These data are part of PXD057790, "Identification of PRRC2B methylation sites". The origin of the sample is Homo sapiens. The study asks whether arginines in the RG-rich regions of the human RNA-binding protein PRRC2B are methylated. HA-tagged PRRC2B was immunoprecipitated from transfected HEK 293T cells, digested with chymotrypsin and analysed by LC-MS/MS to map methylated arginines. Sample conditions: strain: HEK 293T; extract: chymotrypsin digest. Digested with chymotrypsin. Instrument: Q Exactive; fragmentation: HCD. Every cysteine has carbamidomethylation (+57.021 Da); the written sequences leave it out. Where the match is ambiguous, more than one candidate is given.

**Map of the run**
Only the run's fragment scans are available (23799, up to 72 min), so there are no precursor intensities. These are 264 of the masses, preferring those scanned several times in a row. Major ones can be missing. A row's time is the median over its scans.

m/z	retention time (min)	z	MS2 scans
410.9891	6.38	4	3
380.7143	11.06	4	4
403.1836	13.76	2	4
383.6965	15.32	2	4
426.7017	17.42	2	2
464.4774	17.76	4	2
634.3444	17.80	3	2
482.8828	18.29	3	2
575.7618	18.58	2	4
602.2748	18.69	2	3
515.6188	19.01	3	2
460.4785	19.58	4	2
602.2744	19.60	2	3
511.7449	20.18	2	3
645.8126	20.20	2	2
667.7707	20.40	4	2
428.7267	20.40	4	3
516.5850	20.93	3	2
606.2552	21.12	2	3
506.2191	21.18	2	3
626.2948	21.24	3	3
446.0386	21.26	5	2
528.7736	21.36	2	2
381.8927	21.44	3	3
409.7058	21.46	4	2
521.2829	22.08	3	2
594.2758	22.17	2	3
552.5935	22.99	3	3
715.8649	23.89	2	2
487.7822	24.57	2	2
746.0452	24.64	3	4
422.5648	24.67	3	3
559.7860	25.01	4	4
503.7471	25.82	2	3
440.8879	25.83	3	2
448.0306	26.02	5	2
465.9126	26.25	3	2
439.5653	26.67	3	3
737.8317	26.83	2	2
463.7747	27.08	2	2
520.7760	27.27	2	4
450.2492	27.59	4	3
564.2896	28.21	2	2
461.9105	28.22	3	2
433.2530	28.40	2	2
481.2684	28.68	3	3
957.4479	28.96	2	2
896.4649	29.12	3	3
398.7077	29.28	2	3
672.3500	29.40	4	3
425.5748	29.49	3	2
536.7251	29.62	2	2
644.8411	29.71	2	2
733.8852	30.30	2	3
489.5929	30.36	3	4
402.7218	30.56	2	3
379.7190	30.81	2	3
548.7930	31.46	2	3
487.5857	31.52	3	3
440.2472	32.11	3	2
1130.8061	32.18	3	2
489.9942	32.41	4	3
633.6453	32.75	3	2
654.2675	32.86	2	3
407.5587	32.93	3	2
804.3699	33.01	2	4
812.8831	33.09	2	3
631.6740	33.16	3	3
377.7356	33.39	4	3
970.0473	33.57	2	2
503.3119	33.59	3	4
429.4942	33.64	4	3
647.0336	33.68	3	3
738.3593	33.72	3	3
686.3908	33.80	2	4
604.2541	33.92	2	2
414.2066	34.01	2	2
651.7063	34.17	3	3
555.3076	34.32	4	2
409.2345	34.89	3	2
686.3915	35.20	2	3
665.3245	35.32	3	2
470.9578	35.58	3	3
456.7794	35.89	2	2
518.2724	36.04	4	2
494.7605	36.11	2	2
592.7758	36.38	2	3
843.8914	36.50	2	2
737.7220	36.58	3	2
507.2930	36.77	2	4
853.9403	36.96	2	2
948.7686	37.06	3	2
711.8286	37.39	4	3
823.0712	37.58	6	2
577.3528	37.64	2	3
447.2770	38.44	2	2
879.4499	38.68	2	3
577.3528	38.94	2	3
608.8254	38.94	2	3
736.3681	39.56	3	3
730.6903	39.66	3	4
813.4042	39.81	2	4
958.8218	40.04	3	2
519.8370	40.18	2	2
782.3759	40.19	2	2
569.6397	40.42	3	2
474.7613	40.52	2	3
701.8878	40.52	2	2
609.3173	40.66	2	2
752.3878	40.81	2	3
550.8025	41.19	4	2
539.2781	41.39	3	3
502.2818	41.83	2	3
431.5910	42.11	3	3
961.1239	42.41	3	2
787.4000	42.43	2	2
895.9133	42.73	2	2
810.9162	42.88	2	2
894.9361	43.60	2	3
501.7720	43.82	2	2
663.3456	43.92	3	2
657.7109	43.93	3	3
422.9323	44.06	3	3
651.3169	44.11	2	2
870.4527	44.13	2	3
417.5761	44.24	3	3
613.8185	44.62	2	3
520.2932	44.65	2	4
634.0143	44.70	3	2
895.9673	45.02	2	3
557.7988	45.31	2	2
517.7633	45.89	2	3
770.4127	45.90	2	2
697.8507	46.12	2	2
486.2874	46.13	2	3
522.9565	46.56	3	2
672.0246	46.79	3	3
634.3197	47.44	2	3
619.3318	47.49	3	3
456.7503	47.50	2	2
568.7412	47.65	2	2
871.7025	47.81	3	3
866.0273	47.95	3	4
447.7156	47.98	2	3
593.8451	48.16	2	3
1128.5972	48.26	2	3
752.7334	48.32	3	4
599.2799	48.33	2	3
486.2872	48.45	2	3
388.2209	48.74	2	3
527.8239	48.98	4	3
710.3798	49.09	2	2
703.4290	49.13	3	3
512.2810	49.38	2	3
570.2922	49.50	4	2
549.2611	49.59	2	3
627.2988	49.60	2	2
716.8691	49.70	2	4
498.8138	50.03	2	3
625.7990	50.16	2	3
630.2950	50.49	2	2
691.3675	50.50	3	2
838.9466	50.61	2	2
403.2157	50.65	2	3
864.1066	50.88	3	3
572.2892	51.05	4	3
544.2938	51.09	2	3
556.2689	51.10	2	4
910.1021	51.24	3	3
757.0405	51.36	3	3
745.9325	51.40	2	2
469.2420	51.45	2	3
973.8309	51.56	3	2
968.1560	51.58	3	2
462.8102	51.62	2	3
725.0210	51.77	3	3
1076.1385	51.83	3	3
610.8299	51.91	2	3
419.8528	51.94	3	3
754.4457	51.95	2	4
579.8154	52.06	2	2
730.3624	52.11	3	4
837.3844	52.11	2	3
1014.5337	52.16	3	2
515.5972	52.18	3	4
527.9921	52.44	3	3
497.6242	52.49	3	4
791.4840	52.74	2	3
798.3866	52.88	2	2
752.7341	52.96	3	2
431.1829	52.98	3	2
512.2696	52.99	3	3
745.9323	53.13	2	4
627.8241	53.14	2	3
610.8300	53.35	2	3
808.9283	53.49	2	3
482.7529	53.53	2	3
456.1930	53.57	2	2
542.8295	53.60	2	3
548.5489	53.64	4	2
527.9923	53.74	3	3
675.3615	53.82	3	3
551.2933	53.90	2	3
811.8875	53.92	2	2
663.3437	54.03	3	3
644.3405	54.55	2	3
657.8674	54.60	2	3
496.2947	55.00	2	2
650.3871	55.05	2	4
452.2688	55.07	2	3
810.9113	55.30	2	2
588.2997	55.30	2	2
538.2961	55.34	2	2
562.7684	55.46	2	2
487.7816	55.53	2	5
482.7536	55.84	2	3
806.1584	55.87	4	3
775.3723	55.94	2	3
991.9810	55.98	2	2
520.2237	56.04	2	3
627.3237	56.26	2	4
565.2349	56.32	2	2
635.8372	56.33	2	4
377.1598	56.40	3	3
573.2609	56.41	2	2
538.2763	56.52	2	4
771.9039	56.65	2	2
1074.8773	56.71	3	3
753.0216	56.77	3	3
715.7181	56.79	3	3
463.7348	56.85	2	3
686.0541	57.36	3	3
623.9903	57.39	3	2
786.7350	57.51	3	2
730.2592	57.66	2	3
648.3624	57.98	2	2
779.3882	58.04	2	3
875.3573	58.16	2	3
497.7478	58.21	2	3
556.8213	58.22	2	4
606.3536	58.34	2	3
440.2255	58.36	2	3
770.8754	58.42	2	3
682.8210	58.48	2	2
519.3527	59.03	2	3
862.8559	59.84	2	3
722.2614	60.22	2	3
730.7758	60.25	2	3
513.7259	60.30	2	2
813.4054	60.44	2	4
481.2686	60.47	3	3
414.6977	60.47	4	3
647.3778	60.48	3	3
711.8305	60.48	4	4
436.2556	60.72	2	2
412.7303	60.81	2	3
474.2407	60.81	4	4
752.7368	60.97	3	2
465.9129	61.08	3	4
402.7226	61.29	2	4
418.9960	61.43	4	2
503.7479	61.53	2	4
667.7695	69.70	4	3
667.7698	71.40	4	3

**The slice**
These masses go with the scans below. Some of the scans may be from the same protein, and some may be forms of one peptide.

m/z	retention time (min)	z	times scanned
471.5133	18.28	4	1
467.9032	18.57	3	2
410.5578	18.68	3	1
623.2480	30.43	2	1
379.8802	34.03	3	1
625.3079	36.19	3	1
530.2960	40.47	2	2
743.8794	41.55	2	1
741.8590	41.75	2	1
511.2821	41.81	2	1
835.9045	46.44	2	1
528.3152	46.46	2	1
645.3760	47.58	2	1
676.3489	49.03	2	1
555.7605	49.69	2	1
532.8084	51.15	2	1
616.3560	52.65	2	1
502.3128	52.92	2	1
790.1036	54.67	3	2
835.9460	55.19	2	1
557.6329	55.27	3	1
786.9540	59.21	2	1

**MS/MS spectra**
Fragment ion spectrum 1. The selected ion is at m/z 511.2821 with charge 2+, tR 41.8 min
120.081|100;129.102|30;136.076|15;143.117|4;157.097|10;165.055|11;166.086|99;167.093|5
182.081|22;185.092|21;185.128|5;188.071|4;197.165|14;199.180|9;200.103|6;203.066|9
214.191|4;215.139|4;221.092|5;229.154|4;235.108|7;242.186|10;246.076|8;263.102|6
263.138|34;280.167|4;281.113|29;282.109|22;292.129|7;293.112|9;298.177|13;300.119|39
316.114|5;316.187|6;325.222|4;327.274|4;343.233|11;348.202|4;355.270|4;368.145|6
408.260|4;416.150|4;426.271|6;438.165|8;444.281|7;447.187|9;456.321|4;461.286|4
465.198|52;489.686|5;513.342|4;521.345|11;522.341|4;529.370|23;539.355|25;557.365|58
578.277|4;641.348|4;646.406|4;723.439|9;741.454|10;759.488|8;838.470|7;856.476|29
ID: KLTTLPSDF (almost certain)
Source protein: Leucine-rich repeat-containing protein 59 (LRRC59, Q96AG4)
Peak annotations:
mz,ion
166.09,y1
281.11,y2
368.15,y3
465.20,y4
578.28,y5
242.19,b2
343.23,b3
444.28,b4
557.37,b5
741.45,b7
856.48,b8
263.10,y2-H2O
447.19,y4-H2O
325.22,b3-H2O
426.27,b4-H2O
539.36,b5-H2O
723.44,b7-H2O
838.47,b8-H2O
214.19,a2
529.37,a5
157.10,internal PS-CO
185.09,internal PS
203.07,internal SD
215.14,internal LT
280.17,internal LPS-H2O
282.11,internal PSD-H2O
298.18,internal LPS
300.12,internal PSD
316.19,internal LTT
120.08,imm F

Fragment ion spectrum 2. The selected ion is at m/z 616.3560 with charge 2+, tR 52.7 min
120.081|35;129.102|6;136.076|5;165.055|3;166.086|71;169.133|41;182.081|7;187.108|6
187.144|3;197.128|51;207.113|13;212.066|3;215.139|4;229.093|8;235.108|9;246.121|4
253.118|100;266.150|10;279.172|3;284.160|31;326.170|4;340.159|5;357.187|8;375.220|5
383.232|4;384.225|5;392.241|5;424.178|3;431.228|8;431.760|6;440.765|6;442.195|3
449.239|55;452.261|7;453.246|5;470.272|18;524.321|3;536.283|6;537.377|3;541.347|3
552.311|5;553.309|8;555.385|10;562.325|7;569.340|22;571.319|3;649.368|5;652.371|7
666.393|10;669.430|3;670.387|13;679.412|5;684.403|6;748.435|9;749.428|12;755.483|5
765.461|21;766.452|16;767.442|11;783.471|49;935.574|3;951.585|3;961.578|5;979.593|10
ID: NNKLVTLPVSF (almost certain)
Source protein: Leucine-rich repeat-containing protein 59 (LRRC59, Q96AG4)
Peak annotations:
mz,ion
166.09,y1
253.12,y2
449.24,y4
562.33,y5
229.09,b2
357.19,b3
470.27,b4
569.34,b5
670.39,b6
783.47,b7
392.24,b7++
440.77,b8++
979.59,b9
235.11,y2-H2O
431.23,y4-H2O
212.07,b2-NH3
340.16,b3-NH3
452.26,b4-H2O
453.25,b4-NH3
552.31,b5-NH3
652.37,b6-H2O
765.46,b7-H2O
766.45,b7-NH3
383.23,b7-H2O++
431.76,b8-H2O++
961.58,b9-H2O
541.35,a5
169.13,internal PV-CO
187.11,internal VS
187.14,internal TL-CO
197.13,internal PV
215.14,internal TL
266.15,internal PVS-H2O
284.16,internal PVS
120.08,imm F

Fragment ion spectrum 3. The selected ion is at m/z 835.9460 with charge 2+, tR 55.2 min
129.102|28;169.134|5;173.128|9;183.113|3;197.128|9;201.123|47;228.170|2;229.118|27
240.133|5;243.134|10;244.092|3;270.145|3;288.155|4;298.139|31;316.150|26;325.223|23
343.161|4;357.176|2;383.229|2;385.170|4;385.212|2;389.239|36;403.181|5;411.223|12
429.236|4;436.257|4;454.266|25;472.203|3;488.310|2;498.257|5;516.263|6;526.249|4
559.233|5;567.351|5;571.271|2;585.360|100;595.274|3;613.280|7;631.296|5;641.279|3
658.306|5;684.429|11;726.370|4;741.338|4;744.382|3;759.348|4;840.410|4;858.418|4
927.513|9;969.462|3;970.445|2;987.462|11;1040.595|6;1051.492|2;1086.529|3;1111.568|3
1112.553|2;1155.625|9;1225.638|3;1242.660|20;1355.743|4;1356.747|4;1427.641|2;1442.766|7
ID: DLSLSDLNEVPVKEL (almost certain)
Source protein: Leucine-rich repeat-containing protein 59 (LRRC59, Q96AG4)
Peak annotations:
mz,ion
389.24,y3
488.31,y4
585.36,y5
684.43,y6
927.51,y8
1040.60,y9
1155.63,y10
1242.66,y11
1355.74,y12
1442.77,y13
229.12,b2
316.15,b3
429.24,b4
516.26,b5
631.30,b6
744.38,b7
858.42,b8
987.46,b9
1086.53,b10
243.13,y2-H2O
567.35,y5-H2O
1225.64,y11-NH3
298.14,b3-H2O
411.22,b4-H2O
498.26,b5-H2O
613.28,b6-H2O
726.37,b7-H2O
840.41,b8-H2O
970.45,b9-NH3
201.12,a2
288.16,a3
169.13,internal VP-CO
197.13,internal VP
228.17,internal VK
244.09,internal NE
325.22,internal PVK
343.16,internal DLN
357.18,internal LNE
403.18,internal SLSD
454.27,internal PVKE
472.20,internal DLNE
1356.75,y12 iso1

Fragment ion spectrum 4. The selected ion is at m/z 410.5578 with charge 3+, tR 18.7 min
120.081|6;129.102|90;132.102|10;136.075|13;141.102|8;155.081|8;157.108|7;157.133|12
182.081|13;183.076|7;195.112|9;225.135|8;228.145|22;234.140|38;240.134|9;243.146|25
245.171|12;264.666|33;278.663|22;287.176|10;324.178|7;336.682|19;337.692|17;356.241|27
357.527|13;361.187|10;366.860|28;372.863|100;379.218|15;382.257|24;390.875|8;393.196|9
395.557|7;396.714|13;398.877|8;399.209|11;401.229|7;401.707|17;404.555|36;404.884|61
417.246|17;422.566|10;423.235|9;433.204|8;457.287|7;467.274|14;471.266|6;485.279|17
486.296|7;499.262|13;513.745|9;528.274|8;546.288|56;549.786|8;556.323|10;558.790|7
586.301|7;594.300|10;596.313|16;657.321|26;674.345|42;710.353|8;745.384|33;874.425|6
ID: RAKEAQEREL (almost certain)
Source protein: Leucine-rich repeat-containing protein 59 (LRRC59, Q96AG4)
Peak annotations:
mz,ion
132.10,y1
417.25,y3
546.29,y4
674.35,y5
745.38,y6
874.43,y7
228.15,b2
356.24,b3
485.28,b4
243.15,b4++
556.32,b5
278.66,b5++
549.79,b9++
528.27,y4-H2O
657.32,y5-NH3
467.27,b4-H2O
234.14,b4-H2O++
457.29,a4
404.56,p-H2O+++
404.88,p-NH3+++

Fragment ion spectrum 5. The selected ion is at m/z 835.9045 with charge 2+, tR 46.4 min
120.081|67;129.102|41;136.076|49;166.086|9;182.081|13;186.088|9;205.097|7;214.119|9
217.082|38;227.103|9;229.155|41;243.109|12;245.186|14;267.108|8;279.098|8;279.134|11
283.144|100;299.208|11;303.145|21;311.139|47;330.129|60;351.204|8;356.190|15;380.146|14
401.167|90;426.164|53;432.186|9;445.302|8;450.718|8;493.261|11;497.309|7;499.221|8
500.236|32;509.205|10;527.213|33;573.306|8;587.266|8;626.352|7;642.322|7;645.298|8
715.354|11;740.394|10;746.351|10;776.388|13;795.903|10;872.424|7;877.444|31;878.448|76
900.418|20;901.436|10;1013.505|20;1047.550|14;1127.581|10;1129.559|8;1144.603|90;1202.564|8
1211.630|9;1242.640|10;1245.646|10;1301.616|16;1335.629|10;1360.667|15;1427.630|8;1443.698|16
ID: FYDTPGITKENCIL (almost certain)
Source protein: Nitric oxide-associated protein 1 (NOA1, Q8NC60)
Peak annotations:
mz,ion
245.19,y2
877.44,y7
1047.55,y9
1144.60,y10
1245.65,y11
1360.67,y12
311.14,b2
426.16,b3
527.21,b4
1127.58,y10-NH3
509.21,b4-H2O
283.14,a2
499.22,a4
217.08,internal DT
279.10,internal YD
380.15,internal YDT
497.31,internal PGITK
626.35,internal PGITKE
120.08,imm F
136.08,imm Y

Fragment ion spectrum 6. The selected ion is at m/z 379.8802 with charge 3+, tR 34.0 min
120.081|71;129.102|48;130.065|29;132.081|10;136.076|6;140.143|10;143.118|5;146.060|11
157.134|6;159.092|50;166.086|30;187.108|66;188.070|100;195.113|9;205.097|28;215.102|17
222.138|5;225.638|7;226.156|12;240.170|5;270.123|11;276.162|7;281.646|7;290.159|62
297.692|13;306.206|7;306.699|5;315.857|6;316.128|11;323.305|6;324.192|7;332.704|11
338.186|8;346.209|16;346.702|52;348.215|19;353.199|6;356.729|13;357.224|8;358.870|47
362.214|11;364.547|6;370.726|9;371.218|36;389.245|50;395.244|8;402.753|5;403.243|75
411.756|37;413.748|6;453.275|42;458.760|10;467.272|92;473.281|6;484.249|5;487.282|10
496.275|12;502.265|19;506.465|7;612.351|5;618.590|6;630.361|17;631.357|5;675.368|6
ID: RRHEILQW (highly likely)
Source protein: Leucine-rich repeat-containing protein 59 (LRRC59, Q96AG4)
Peak annotations:
mz,ion
205.10,y1
225.64,b3++
290.16,b4++
346.70,b5++
403.24,b6++
467.27,b7++
316.13,y2-NH3
281.65,b4-NH3++
675.37,b5-NH3
338.19,b5-NH3++
458.76,b7-NH3++
159.09,imm W

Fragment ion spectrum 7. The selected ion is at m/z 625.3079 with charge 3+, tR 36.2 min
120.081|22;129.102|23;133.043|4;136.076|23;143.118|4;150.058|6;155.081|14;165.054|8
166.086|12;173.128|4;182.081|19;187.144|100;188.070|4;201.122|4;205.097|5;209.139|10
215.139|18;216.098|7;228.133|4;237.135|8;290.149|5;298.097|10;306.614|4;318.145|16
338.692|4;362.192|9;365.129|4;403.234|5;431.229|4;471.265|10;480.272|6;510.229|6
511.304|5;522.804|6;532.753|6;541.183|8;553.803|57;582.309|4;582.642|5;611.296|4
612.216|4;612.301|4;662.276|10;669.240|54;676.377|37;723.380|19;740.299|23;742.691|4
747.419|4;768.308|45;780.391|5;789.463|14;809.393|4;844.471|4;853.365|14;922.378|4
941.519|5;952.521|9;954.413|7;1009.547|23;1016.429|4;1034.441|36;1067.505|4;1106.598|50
ID: HCQDAGVPGYLPREKF (almost certain)
Source protein: Nitric oxide-associated protein 1 (NOA1, Q8NC60)
Peak annotations:
mz,ion
166.09,y1
676.38,y5
338.69,y5++
789.46,y6
952.52,y7
1009.55,y8
1106.60,y9
553.80,y9++
298.10,b2
541.18,b4
612.22,b5
306.61,b5++
669.24,b6
768.31,b7
922.38,b9
780.39,y14-NH3++
155.08,internal PG
228.13,internal AGV
318.15,internal PGY
431.23,internal PGYL
120.08,imm F
133.04,imm C(cam)
136.08,imm Y

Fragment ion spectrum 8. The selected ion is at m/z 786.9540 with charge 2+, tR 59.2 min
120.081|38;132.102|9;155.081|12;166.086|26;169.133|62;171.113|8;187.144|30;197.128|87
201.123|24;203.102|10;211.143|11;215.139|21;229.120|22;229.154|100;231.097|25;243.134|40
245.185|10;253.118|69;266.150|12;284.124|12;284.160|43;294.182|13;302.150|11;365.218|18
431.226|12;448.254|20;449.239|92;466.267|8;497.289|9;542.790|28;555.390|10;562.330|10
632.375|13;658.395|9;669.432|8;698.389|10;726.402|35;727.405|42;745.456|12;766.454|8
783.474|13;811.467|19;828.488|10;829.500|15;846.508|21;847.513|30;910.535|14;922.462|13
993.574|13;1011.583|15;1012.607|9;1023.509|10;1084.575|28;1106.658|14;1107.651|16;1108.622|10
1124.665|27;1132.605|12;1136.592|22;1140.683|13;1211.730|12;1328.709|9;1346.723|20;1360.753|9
Against scan 2, the neutral mass is about 341.20 Da heavier. Recurring here: that scan's y1, y2 and y4. Shifted by that mass: scan 2's b3 to 698.39 (b6 here), b4 to 811.47 (b7 here), b5 to 910.54 (b8 here), b6 to 1011.58 (b9 here), b7 to 1124.67 (b10 here).
ID: DLLNNKLVTLPVSF (almost certain)
Source protein: Leucine-rich repeat-containing protein 59 (LRRC59, Q96AG4)
Peak annotations:
mz,ion
166.09,y1
253.12,y2
449.24,y4
229.12,b2
698.39,b6
811.47,b7
910.54,b8
1011.58,b9
1124.67,b10
431.23,y4-H2O
993.57,b9-H2O
497.29,b9-H2O++
1106.66,b10-H2O
201.12,a2
783.47,a7
266.15,internal PVS-H2O
284.16,internal PVS
120.08,imm F

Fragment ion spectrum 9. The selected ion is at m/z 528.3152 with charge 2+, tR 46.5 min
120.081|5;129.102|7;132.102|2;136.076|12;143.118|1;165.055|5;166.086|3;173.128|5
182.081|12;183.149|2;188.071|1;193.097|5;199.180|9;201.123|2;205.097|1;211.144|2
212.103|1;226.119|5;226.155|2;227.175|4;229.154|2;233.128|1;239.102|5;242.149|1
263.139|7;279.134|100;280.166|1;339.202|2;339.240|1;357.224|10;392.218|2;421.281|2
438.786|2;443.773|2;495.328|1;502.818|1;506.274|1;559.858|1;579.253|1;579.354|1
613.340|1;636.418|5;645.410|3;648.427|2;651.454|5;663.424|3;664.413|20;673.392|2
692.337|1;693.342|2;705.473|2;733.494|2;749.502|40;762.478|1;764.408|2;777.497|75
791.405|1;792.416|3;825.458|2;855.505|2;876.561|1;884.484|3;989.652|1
ID: TVRPPLLPY (almost certain)
Source protein: Nitric oxide-associated protein 1 (NOA1, Q8NC60)
Peak annotations:
mz,ion
182.08,y1
279.13,y2
392.22,y3
855.51,y7
201.12,b2
357.22,b3
664.41,b6
777.50,b7
173.13,a2
636.42,a6
749.50,a7
183.15,internal PL-CO
199.18,internal LL-CO
211.14,internal PL
227.18,internal LL
421.28,internal PPLL
136.08,imm Y

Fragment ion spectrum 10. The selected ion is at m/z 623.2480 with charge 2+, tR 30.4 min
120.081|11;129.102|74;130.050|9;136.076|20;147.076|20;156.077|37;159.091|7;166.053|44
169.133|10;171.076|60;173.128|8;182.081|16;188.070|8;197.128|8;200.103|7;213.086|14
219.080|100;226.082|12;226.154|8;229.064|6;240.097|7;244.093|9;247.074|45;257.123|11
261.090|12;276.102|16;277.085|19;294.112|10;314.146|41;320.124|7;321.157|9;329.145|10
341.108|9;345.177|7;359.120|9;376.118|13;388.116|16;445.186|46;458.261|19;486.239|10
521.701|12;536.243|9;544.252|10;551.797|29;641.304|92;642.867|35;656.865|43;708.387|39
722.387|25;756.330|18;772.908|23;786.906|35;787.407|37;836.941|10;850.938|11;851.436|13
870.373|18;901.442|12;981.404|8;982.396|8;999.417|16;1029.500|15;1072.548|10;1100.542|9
ID: DMENDPVMGTH (almost certain)
Source protein: Nitric oxide-associated protein 1 (NOA1, Q8NC60)
Peak annotations:
mz,ion
156.08,y1
257.12,y2
314.15,y3
445.19,y4
544.25,y5
641.30,y6
321.16,y6++
756.33,y7
870.37,y8
999.42,y9
247.07,b2
376.12,b3
981.40,y9-H2O
982.40,y9-NH3
229.06,b2-H2O
219.08,a2
341.11,internal END-H2O
359.12,internal END
486.24,internal PVMGT

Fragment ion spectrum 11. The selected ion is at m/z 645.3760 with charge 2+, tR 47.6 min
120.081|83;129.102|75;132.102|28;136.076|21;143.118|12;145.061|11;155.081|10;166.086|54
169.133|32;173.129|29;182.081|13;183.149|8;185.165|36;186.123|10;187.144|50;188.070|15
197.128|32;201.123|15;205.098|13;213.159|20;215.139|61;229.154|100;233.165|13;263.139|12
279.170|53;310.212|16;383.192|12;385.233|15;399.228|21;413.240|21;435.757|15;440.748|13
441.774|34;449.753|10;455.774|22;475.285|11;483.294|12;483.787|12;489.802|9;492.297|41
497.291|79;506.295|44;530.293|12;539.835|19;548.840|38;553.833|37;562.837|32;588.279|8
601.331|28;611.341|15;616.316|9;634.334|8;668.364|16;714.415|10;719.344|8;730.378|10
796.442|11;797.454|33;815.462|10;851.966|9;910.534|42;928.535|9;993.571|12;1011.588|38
ID: SGEKKAPVLTLF (almost certain)
Source protein: Lariat debranching enzyme (DBR1, Q9UK59)
Peak annotations:
mz,ion
166.09,y1
279.17,y2
145.06,b2
530.29,b5
601.33,b6
797.45,b8
399.23,b8++
910.53,b9
455.77,b9++
1011.59,b10
506.30,b10++
562.84,b11++
993.57,b10-H2O
497.29,b10-H2O++
553.83,b11-H2O++
310.21,internal PVL
120.08,imm F

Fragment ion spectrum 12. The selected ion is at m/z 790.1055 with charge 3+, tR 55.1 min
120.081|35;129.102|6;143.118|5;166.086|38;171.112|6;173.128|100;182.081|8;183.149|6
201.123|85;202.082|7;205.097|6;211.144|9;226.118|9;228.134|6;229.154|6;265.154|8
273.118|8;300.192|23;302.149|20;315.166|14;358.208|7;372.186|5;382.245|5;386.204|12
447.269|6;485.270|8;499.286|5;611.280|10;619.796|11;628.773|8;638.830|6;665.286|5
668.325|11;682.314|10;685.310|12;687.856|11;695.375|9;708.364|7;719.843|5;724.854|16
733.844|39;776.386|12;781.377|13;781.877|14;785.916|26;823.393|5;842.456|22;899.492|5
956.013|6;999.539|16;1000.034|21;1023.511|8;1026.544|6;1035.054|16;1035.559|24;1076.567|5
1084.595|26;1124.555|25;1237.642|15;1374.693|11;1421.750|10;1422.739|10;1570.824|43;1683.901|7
ID: TVVASNILPVHITSLDRADALY (highly likely)
Source protein: Nitric oxide-associated protein 1 (NOA1, Q8NC60)
Peak annotations:
mz,ion
182.08,y1
708.36,y6
823.39,y7
1023.51,y9
1124.56,y10
1237.64,y11
1374.69,y12
687.86,y12++
1570.82,y14
785.92,y14++
1683.90,y15
842.46,y15++
956.01,y17++
999.54,y18++
1035.05,y19++
1084.60,y20++
201.12,b2
300.19,b3
1026.54,y19-NH3++
173.13,a2
143.12,internal VA-CO
171.11,internal VA
183.15,internal LP-CO
202.08,internal SN
211.14,internal LP
228.13,internal NI
273.12,internal ASN
315.17,internal SNI
372.19,internal VASN
386.20,internal ASNI
447.27,internal LPVH
1000.03,y18++ iso1
1035.56,y19++ iso1

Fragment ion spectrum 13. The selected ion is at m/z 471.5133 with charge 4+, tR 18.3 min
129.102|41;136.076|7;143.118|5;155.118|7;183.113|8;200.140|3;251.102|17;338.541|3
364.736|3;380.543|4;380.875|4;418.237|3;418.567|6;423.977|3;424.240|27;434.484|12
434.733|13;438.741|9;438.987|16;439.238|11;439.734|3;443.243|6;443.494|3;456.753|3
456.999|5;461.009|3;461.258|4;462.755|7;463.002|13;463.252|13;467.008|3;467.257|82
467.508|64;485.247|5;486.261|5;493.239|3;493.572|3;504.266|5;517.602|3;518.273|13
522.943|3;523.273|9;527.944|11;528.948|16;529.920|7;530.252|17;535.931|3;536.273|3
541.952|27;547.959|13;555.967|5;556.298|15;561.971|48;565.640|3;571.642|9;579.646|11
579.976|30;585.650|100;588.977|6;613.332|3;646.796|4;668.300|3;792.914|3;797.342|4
ID: KAVQADQERERQRRL (almost certain)
Source protein: Leucine-rich repeat-containing protein 59 (LRRC59, Q96AG4)
Peak annotations:
mz,ion
364.74,y5++
338.54,y7+++
424.24,y9+++
486.26,y11+++
792.91,y12++
528.95,y12+++
561.97,y13+++
585.65,y14+++
200.14,b2
613.33,b6
183.11,b2-NH3
467.01,p-H2O++++
467.26,p-NH3++++
467.51,p-NH3++++ iso1

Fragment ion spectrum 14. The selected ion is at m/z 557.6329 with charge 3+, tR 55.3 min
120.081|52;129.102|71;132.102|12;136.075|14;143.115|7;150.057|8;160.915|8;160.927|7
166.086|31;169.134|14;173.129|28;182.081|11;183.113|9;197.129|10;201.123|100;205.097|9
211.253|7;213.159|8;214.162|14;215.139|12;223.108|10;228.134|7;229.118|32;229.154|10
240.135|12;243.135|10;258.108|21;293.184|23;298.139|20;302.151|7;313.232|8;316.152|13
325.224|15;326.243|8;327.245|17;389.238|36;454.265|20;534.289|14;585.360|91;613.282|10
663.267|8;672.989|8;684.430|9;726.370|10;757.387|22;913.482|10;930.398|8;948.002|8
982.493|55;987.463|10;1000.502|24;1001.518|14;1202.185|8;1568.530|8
The same neutral mass as scan 3, at another charge and at about the same time. Recurring here: scan 3's b2, b3, b9, y3, y5 and y6.
ID: DLSLSDLNEVPVKEL (highly likely)
Source protein: Leucine-rich repeat-containing protein 59 (LRRC59, Q96AG4)
Peak annotations:
mz,ion
132.10,y1
389.24,y3
585.36,y5
293.18,y5++
684.43,y6
229.12,b2
316.15,b3
987.46,b9
243.14,y2-H2O
298.14,b3-H2O
613.28,b6-H2O
726.37,b7-H2O
201.12,a2
325.22,internal PVK
454.27,internal PVKE

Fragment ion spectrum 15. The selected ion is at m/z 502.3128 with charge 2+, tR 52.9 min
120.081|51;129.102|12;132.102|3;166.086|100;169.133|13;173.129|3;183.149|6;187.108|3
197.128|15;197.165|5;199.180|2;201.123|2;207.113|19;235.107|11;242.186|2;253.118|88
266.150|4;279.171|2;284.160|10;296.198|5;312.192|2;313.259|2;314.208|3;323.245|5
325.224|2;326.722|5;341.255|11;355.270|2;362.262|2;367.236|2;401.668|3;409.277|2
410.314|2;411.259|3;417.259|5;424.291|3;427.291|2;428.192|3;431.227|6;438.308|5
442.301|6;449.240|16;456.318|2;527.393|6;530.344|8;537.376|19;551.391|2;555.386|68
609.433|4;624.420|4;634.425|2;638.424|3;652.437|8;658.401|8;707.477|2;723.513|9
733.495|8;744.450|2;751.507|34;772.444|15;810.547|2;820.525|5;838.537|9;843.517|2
Compared with scan 2, this peptide measures about 228.09 Da lighter. The peaks in common include scan 2's y1, y2 and y4. Moved by the same mass, divided by the ion's charge: that scan's b4 to 242.19 (b2 here), b5 to 341.26 (b3 here), b6 to 442.30 (b4 here), b7 to 555.39 (b5 here), b8++ to 326.72 (b6++ here).
ID: KLVTLPVSF (almost certain)
Source protein: Leucine-rich repeat-containing protein 59 (LRRC59, Q96AG4)
Peak annotations:
mz,ion
166.09,y1
253.12,y2
449.24,y4
242.19,b2
341.26,b3
442.30,b4
555.39,b5
652.44,b6
326.72,b6++
751.51,b7
838.54,b8
235.11,y2-H2O
431.23,y4-H2O
323.25,b3-H2O
424.29,b4-H2O
537.38,b5-H2O
634.43,b6-H2O
733.50,b7-H2O
820.53,b8-H2O
411.26,b8-NH3++
313.26,a3
527.39,a5
723.51,a7
810.55,a8
169.13,internal PV-CO
173.13,internal VT-CO
187.11,internal VS
197.13,internal PV
201.12,internal VT
266.15,internal PVS-H2O
284.16,internal PVS
296.20,internal LVT-H2O
312.19,internal TLP
314.21,internal LVT
427.29,internal LVTL
120.08,imm F

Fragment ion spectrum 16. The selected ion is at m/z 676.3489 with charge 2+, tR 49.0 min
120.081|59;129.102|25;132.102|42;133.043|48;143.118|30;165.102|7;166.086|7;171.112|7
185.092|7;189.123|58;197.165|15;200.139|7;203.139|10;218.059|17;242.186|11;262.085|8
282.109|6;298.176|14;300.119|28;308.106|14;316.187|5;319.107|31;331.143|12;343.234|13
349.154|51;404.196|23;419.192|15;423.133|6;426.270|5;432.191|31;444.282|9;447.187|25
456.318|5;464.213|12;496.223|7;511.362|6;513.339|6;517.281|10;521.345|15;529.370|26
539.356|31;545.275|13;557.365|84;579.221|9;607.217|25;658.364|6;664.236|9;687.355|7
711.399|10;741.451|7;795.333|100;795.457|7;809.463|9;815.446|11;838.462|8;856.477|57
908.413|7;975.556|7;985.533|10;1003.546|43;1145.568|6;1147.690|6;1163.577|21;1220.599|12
Relative to scan 1, the neutral mass is about 330.13 Da heavier. Shared peaks include that scan's b2, b3, b4, b5, b7 and b8. Moved by the same mass: that scan's y1 to 496.22 (y4 here), y4 to 795.33 (y7 here), y5 to 908.41 (y8 here).
ID: KLTTLPSDFCGL (almost certain)
Source protein: Leucine-rich repeat-containing protein 59 (LRRC59, Q96AG4)
Peak annotations:
mz,ion
132.10,y1
189.12,y2
349.15,y3
496.22,y4
795.33,y7
908.41,y8
242.19,b2
343.23,b3
444.28,b4
557.37,b5
741.45,b7
856.48,b8
1003.55,b9
1163.58,b10
1220.60,b11
171.11,y2-H2O
331.14,y3-H2O
426.27,b4-H2O
539.36,b5-H2O
838.46,b8-H2O
985.53,b9-H2O
1145.57,b10-H2O
529.37,a5
975.56,a9
185.09,internal PS
218.06,internal CG
282.11,internal PSD-H2O
298.18,internal LPS
300.12,internal PSD
308.11,internal FC
316.19,internal LTT
423.13,internal DFC
447.19,internal PSDF
607.22,internal PSDFC
664.24,internal PSDFCG
120.08,imm F
133.04,imm C(cam)

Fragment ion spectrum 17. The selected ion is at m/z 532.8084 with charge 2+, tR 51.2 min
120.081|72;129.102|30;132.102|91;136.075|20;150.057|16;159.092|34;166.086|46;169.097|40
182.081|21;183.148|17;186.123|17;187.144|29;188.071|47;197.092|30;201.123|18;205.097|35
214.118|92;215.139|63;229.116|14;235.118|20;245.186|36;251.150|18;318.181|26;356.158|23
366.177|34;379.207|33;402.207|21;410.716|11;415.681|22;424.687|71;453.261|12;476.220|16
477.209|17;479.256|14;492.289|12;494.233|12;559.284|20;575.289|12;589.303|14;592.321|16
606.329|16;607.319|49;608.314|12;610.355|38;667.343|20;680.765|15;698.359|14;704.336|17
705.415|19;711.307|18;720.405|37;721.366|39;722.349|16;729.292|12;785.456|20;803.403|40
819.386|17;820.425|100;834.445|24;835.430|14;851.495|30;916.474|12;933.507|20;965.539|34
ID: VNLQHLDLL (almost certain)
Source protein: Leucine-rich repeat-containing protein 59 (LRRC59, Q96AG4)
Peak annotations:
mz,ion
132.10,y1
245.19,y2
610.36,y5
851.50,y7
965.54,y8
214.12,b2
592.32,b5
705.42,b6
820.43,b7
410.72,b7++
933.51,b8
720.41,y6-H2O
197.09,b2-NH3
575.29,b5-NH3
803.40,b7-NH3
402.21,b7-NH3++
916.47,b8-NH3
186.12,a2
366.18,internal HLD
379.21,internal LQH
492.29,internal LQHL
494.23,internal QHLD

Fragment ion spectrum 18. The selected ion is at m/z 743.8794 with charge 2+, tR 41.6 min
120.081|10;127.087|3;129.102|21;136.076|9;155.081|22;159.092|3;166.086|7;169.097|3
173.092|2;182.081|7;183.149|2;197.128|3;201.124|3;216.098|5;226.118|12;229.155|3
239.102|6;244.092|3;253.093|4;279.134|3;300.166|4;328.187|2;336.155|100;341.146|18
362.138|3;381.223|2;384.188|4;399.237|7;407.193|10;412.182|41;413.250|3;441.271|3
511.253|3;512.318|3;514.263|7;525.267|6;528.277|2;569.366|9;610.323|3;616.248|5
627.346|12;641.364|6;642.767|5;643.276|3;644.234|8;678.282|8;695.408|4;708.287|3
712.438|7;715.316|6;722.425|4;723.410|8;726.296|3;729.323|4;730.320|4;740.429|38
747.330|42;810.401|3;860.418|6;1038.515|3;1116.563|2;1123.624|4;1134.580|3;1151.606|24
ID: GNKVDLLPQDAPGY (almost certain)
Source protein: Nitric oxide-associated protein 1 (NOA1, Q8NC60)
Peak annotations:
mz,ion
182.08,y1
239.10,y2
336.16,y3
407.19,y4
747.33,y7
860.42,y8
300.17,b3
399.24,b4
514.26,b5
627.35,b6
740.43,b7
1151.61,b11
729.32,y7-H2O
381.22,b4-H2O
610.32,b6-NH3
722.43,b7-H2O
723.41,b7-NH3
1134.58,b11-NH3
712.44,a7
127.09,internal PG-CO
155.08,internal PG
169.10,internal AP
216.10,internal QD-CO
226.12,internal PQ
244.09,internal QD
328.19,internal VDL
341.15,internal PQD
412.18,internal PQDA
441.27,internal VDLL
136.08,imm Y

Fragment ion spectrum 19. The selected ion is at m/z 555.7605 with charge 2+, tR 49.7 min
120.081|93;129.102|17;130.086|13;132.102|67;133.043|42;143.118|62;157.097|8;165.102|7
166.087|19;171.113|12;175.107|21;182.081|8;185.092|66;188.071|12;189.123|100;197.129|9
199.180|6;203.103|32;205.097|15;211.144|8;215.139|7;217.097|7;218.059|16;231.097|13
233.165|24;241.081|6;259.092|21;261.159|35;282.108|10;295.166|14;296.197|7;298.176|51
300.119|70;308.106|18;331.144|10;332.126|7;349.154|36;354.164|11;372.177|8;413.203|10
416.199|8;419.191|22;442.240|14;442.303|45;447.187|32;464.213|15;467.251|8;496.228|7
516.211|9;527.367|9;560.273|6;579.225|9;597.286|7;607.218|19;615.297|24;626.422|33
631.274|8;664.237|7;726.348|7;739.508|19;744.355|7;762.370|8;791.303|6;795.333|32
Relative to scan 16, the neutral mass is about 241.18 Da lighter. The peaks in common include scan 16's y1, y2, y3 and y7. Shifted by that mass: scan 16's b4 to 203.10 (b2 here), b8 to 615.30 (b6 here), b9 to 762.37 (b7 here).
ID: TTLPSDFCGL (almost certain)
Source protein: Leucine-rich repeat-containing protein 59 (LRRC59, Q96AG4)
Peak annotations:
mz,ion
132.10,y1
189.12,y2
349.15,y3
795.33,y7
203.10,b2
615.30,b6
762.37,b7
171.11,y2-H2O
331.14,y3-H2O
185.09,b2-H2O
298.18,b3-H2O
597.29,b6-H2O
744.36,b7-H2O
175.11,a2
197.13,internal TL-H2O
211.14,internal LP
215.14,internal TL
218.06,internal CG
282.11,internal PSD-H2O
300.12,internal PSD
308.11,internal FC
413.20,internal LPSD
447.19,internal PSDF
607.22,internal PSDFC
664.24,internal PSDFCG
120.08,imm F
133.04,imm C(cam)

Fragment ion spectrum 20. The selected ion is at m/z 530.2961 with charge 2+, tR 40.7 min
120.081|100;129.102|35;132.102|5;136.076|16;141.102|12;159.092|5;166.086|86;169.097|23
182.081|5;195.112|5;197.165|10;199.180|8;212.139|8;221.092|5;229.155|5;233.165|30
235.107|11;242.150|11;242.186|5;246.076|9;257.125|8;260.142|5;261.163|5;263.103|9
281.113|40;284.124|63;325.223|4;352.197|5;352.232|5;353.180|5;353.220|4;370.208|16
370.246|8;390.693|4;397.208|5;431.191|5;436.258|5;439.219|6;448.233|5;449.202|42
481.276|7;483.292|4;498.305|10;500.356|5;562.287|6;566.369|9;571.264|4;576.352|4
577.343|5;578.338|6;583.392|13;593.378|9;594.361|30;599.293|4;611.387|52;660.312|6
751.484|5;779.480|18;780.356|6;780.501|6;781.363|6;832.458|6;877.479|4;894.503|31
ID: KLQQLPADF (almost certain)
Source protein: Leucine-rich repeat-containing protein 59 (LRRC59, Q96AG4)
Peak annotations:
mz,ion
166.09,y1
281.11,y2
449.20,y4
562.29,y5
242.19,b2
370.25,b3
498.31,b4
611.39,b5
779.48,b7
894.50,b8
263.10,y2-H2O
431.19,y4-H2O
352.23,b3-H2O
353.22,b3-NH3
481.28,b4-NH3
593.38,b5-H2O
594.36,b5-NH3
877.48,b8-NH3
583.39,a5
751.48,a7
141.10,internal PA-CO
169.10,internal PA
242.15,internal LQ
257.13,internal QQ
284.12,internal PAD
370.21,internal LQQ
397.21,internal LPAD
483.29,internal LQQL
120.08,imm F

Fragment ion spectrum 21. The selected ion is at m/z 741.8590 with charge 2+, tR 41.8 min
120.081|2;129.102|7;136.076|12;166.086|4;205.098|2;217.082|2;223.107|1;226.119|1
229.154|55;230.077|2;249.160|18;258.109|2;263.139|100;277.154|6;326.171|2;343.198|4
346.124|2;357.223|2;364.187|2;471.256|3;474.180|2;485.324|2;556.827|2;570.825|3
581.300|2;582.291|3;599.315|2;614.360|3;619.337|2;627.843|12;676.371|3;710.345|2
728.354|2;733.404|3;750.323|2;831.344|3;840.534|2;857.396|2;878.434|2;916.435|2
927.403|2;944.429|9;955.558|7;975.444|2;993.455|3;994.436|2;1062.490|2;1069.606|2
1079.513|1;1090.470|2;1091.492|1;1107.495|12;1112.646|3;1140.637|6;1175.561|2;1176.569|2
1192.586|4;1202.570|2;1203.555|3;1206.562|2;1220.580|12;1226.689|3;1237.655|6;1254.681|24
ID: LYSEEQKDNIPF (almost certain)
Source protein: Nitric oxide-associated protein 1 (NOA1, Q8NC60)
Peak annotations:
mz,ion
166.09,y1
263.14,y2
1206.56,y10
277.15,b2
364.19,b3
750.32,b6
993.46,b8
1107.50,b9
1220.58,b10
975.44,b8-H2O
1090.47,b9-NH3
1202.57,b10-H2O
1203.56,b10-NH3
249.16,a2
1192.59,a10
217.08,internal SE
230.08,internal DN
258.11,internal EQ
346.12,internal SEE
471.26,internal KDNI
474.18,internal SEEQ
120.08,imm F
136.08,imm Y

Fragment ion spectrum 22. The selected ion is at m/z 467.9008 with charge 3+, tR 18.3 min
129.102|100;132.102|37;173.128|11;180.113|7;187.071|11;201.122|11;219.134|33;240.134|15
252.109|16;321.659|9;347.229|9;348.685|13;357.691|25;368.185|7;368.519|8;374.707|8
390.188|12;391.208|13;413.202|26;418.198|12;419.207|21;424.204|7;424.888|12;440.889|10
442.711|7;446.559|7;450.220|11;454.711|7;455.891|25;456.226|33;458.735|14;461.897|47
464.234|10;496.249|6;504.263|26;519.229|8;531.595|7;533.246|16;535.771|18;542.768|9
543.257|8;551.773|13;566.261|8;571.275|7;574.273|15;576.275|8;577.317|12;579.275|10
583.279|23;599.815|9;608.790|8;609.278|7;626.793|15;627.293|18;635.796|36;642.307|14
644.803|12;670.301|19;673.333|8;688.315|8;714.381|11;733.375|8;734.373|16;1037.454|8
ID: EGLHNHHTEKSL (almost certain)
Peak annotations:
mz,ion
132.10,y1
219.13,y2
347.23,y3
577.32,y5
714.38,y6
357.69,y6++
551.77,y9++
368.19,y9+++
424.89,y11+++
187.07,b2
688.32,b6
635.80,b11++
201.12,y2-H2O
348.69,y6-H2O++
542.77,y9-H2O++
543.26,y9-NH3++
419.21,b4-H2O
533.25,b5-H2O
670.30,b6-H2O
454.71,b8-H2O++
1037.45,b9-H2O
519.23,b9-H2O++
583.28,b10-H2O++
626.79,b11-H2O++
627.29,b11-NH3++
461.90,p-H2O+++
252.11,internal HN
496.25,internal HTEK
368.52,y9+++ iso1

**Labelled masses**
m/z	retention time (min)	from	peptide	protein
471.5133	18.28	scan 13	KAVQADQERERQRRL	LRRC59
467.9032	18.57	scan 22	EGLHNHHTEKSL	-
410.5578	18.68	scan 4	RAKEAQEREL	LRRC59
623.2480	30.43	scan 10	DMENDPVMGTH	NOA1
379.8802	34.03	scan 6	RRHEILQW	LRRC59
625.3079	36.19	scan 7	HCQDAGVPGYLPREKF	NOA1
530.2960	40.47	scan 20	KLQQLPADF	LRRC59
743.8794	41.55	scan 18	GNKVDLLPQDAPGY	NOA1
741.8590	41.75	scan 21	LYSEEQKDNIPF	NOA1
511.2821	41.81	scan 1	KLTTLPSDF	LRRC59
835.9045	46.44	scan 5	FYDTPGITKENCIL	NOA1
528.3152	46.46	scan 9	TVRPPLLPY	NOA1
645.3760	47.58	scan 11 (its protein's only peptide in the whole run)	SGEKKAPVLTLF	DBR1 (rests on one peptide)
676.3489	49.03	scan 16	KLTTLPSDFCGL	LRRC59
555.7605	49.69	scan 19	TTLPSDFCGL	LRRC59
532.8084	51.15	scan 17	VNLQHLDLL	LRRC59
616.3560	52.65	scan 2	NNKLVTLPVSF	LRRC59
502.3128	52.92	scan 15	KLVTLPVSF	LRRC59
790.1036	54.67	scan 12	TVVASNILPVHITSLDRADALY	NOA1
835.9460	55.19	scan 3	DLSLSDLNEVPVKEL	LRRC59
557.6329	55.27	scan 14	DLSLSDLNEVPVKEL	LRRC59
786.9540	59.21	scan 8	DLLNNKLVTLPVSF	LRRC59

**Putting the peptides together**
- Scans 1, 2, 3, 4, 6, 8, 13, 14, 15, 16, 17, 19 and 20: 12 peptides of Leucine-rich repeat-containing protein 59 (LRRC59, Q96AG4). These scans cover residues 21-35, 50-61, 73-81, 85-104, 149-163, 178-187 and 292-299 of its 307 residues.
- Scans 5, 7, 9, 10, 12, 18 and 21: 7 peptides of Nitric oxide-associated protein 1 (NOA1, Q8NC60). These scans cover residues 149-164, 247-260, 444-455, 465-475, 494-507, 557-578 and 654-662 of its 698 residues.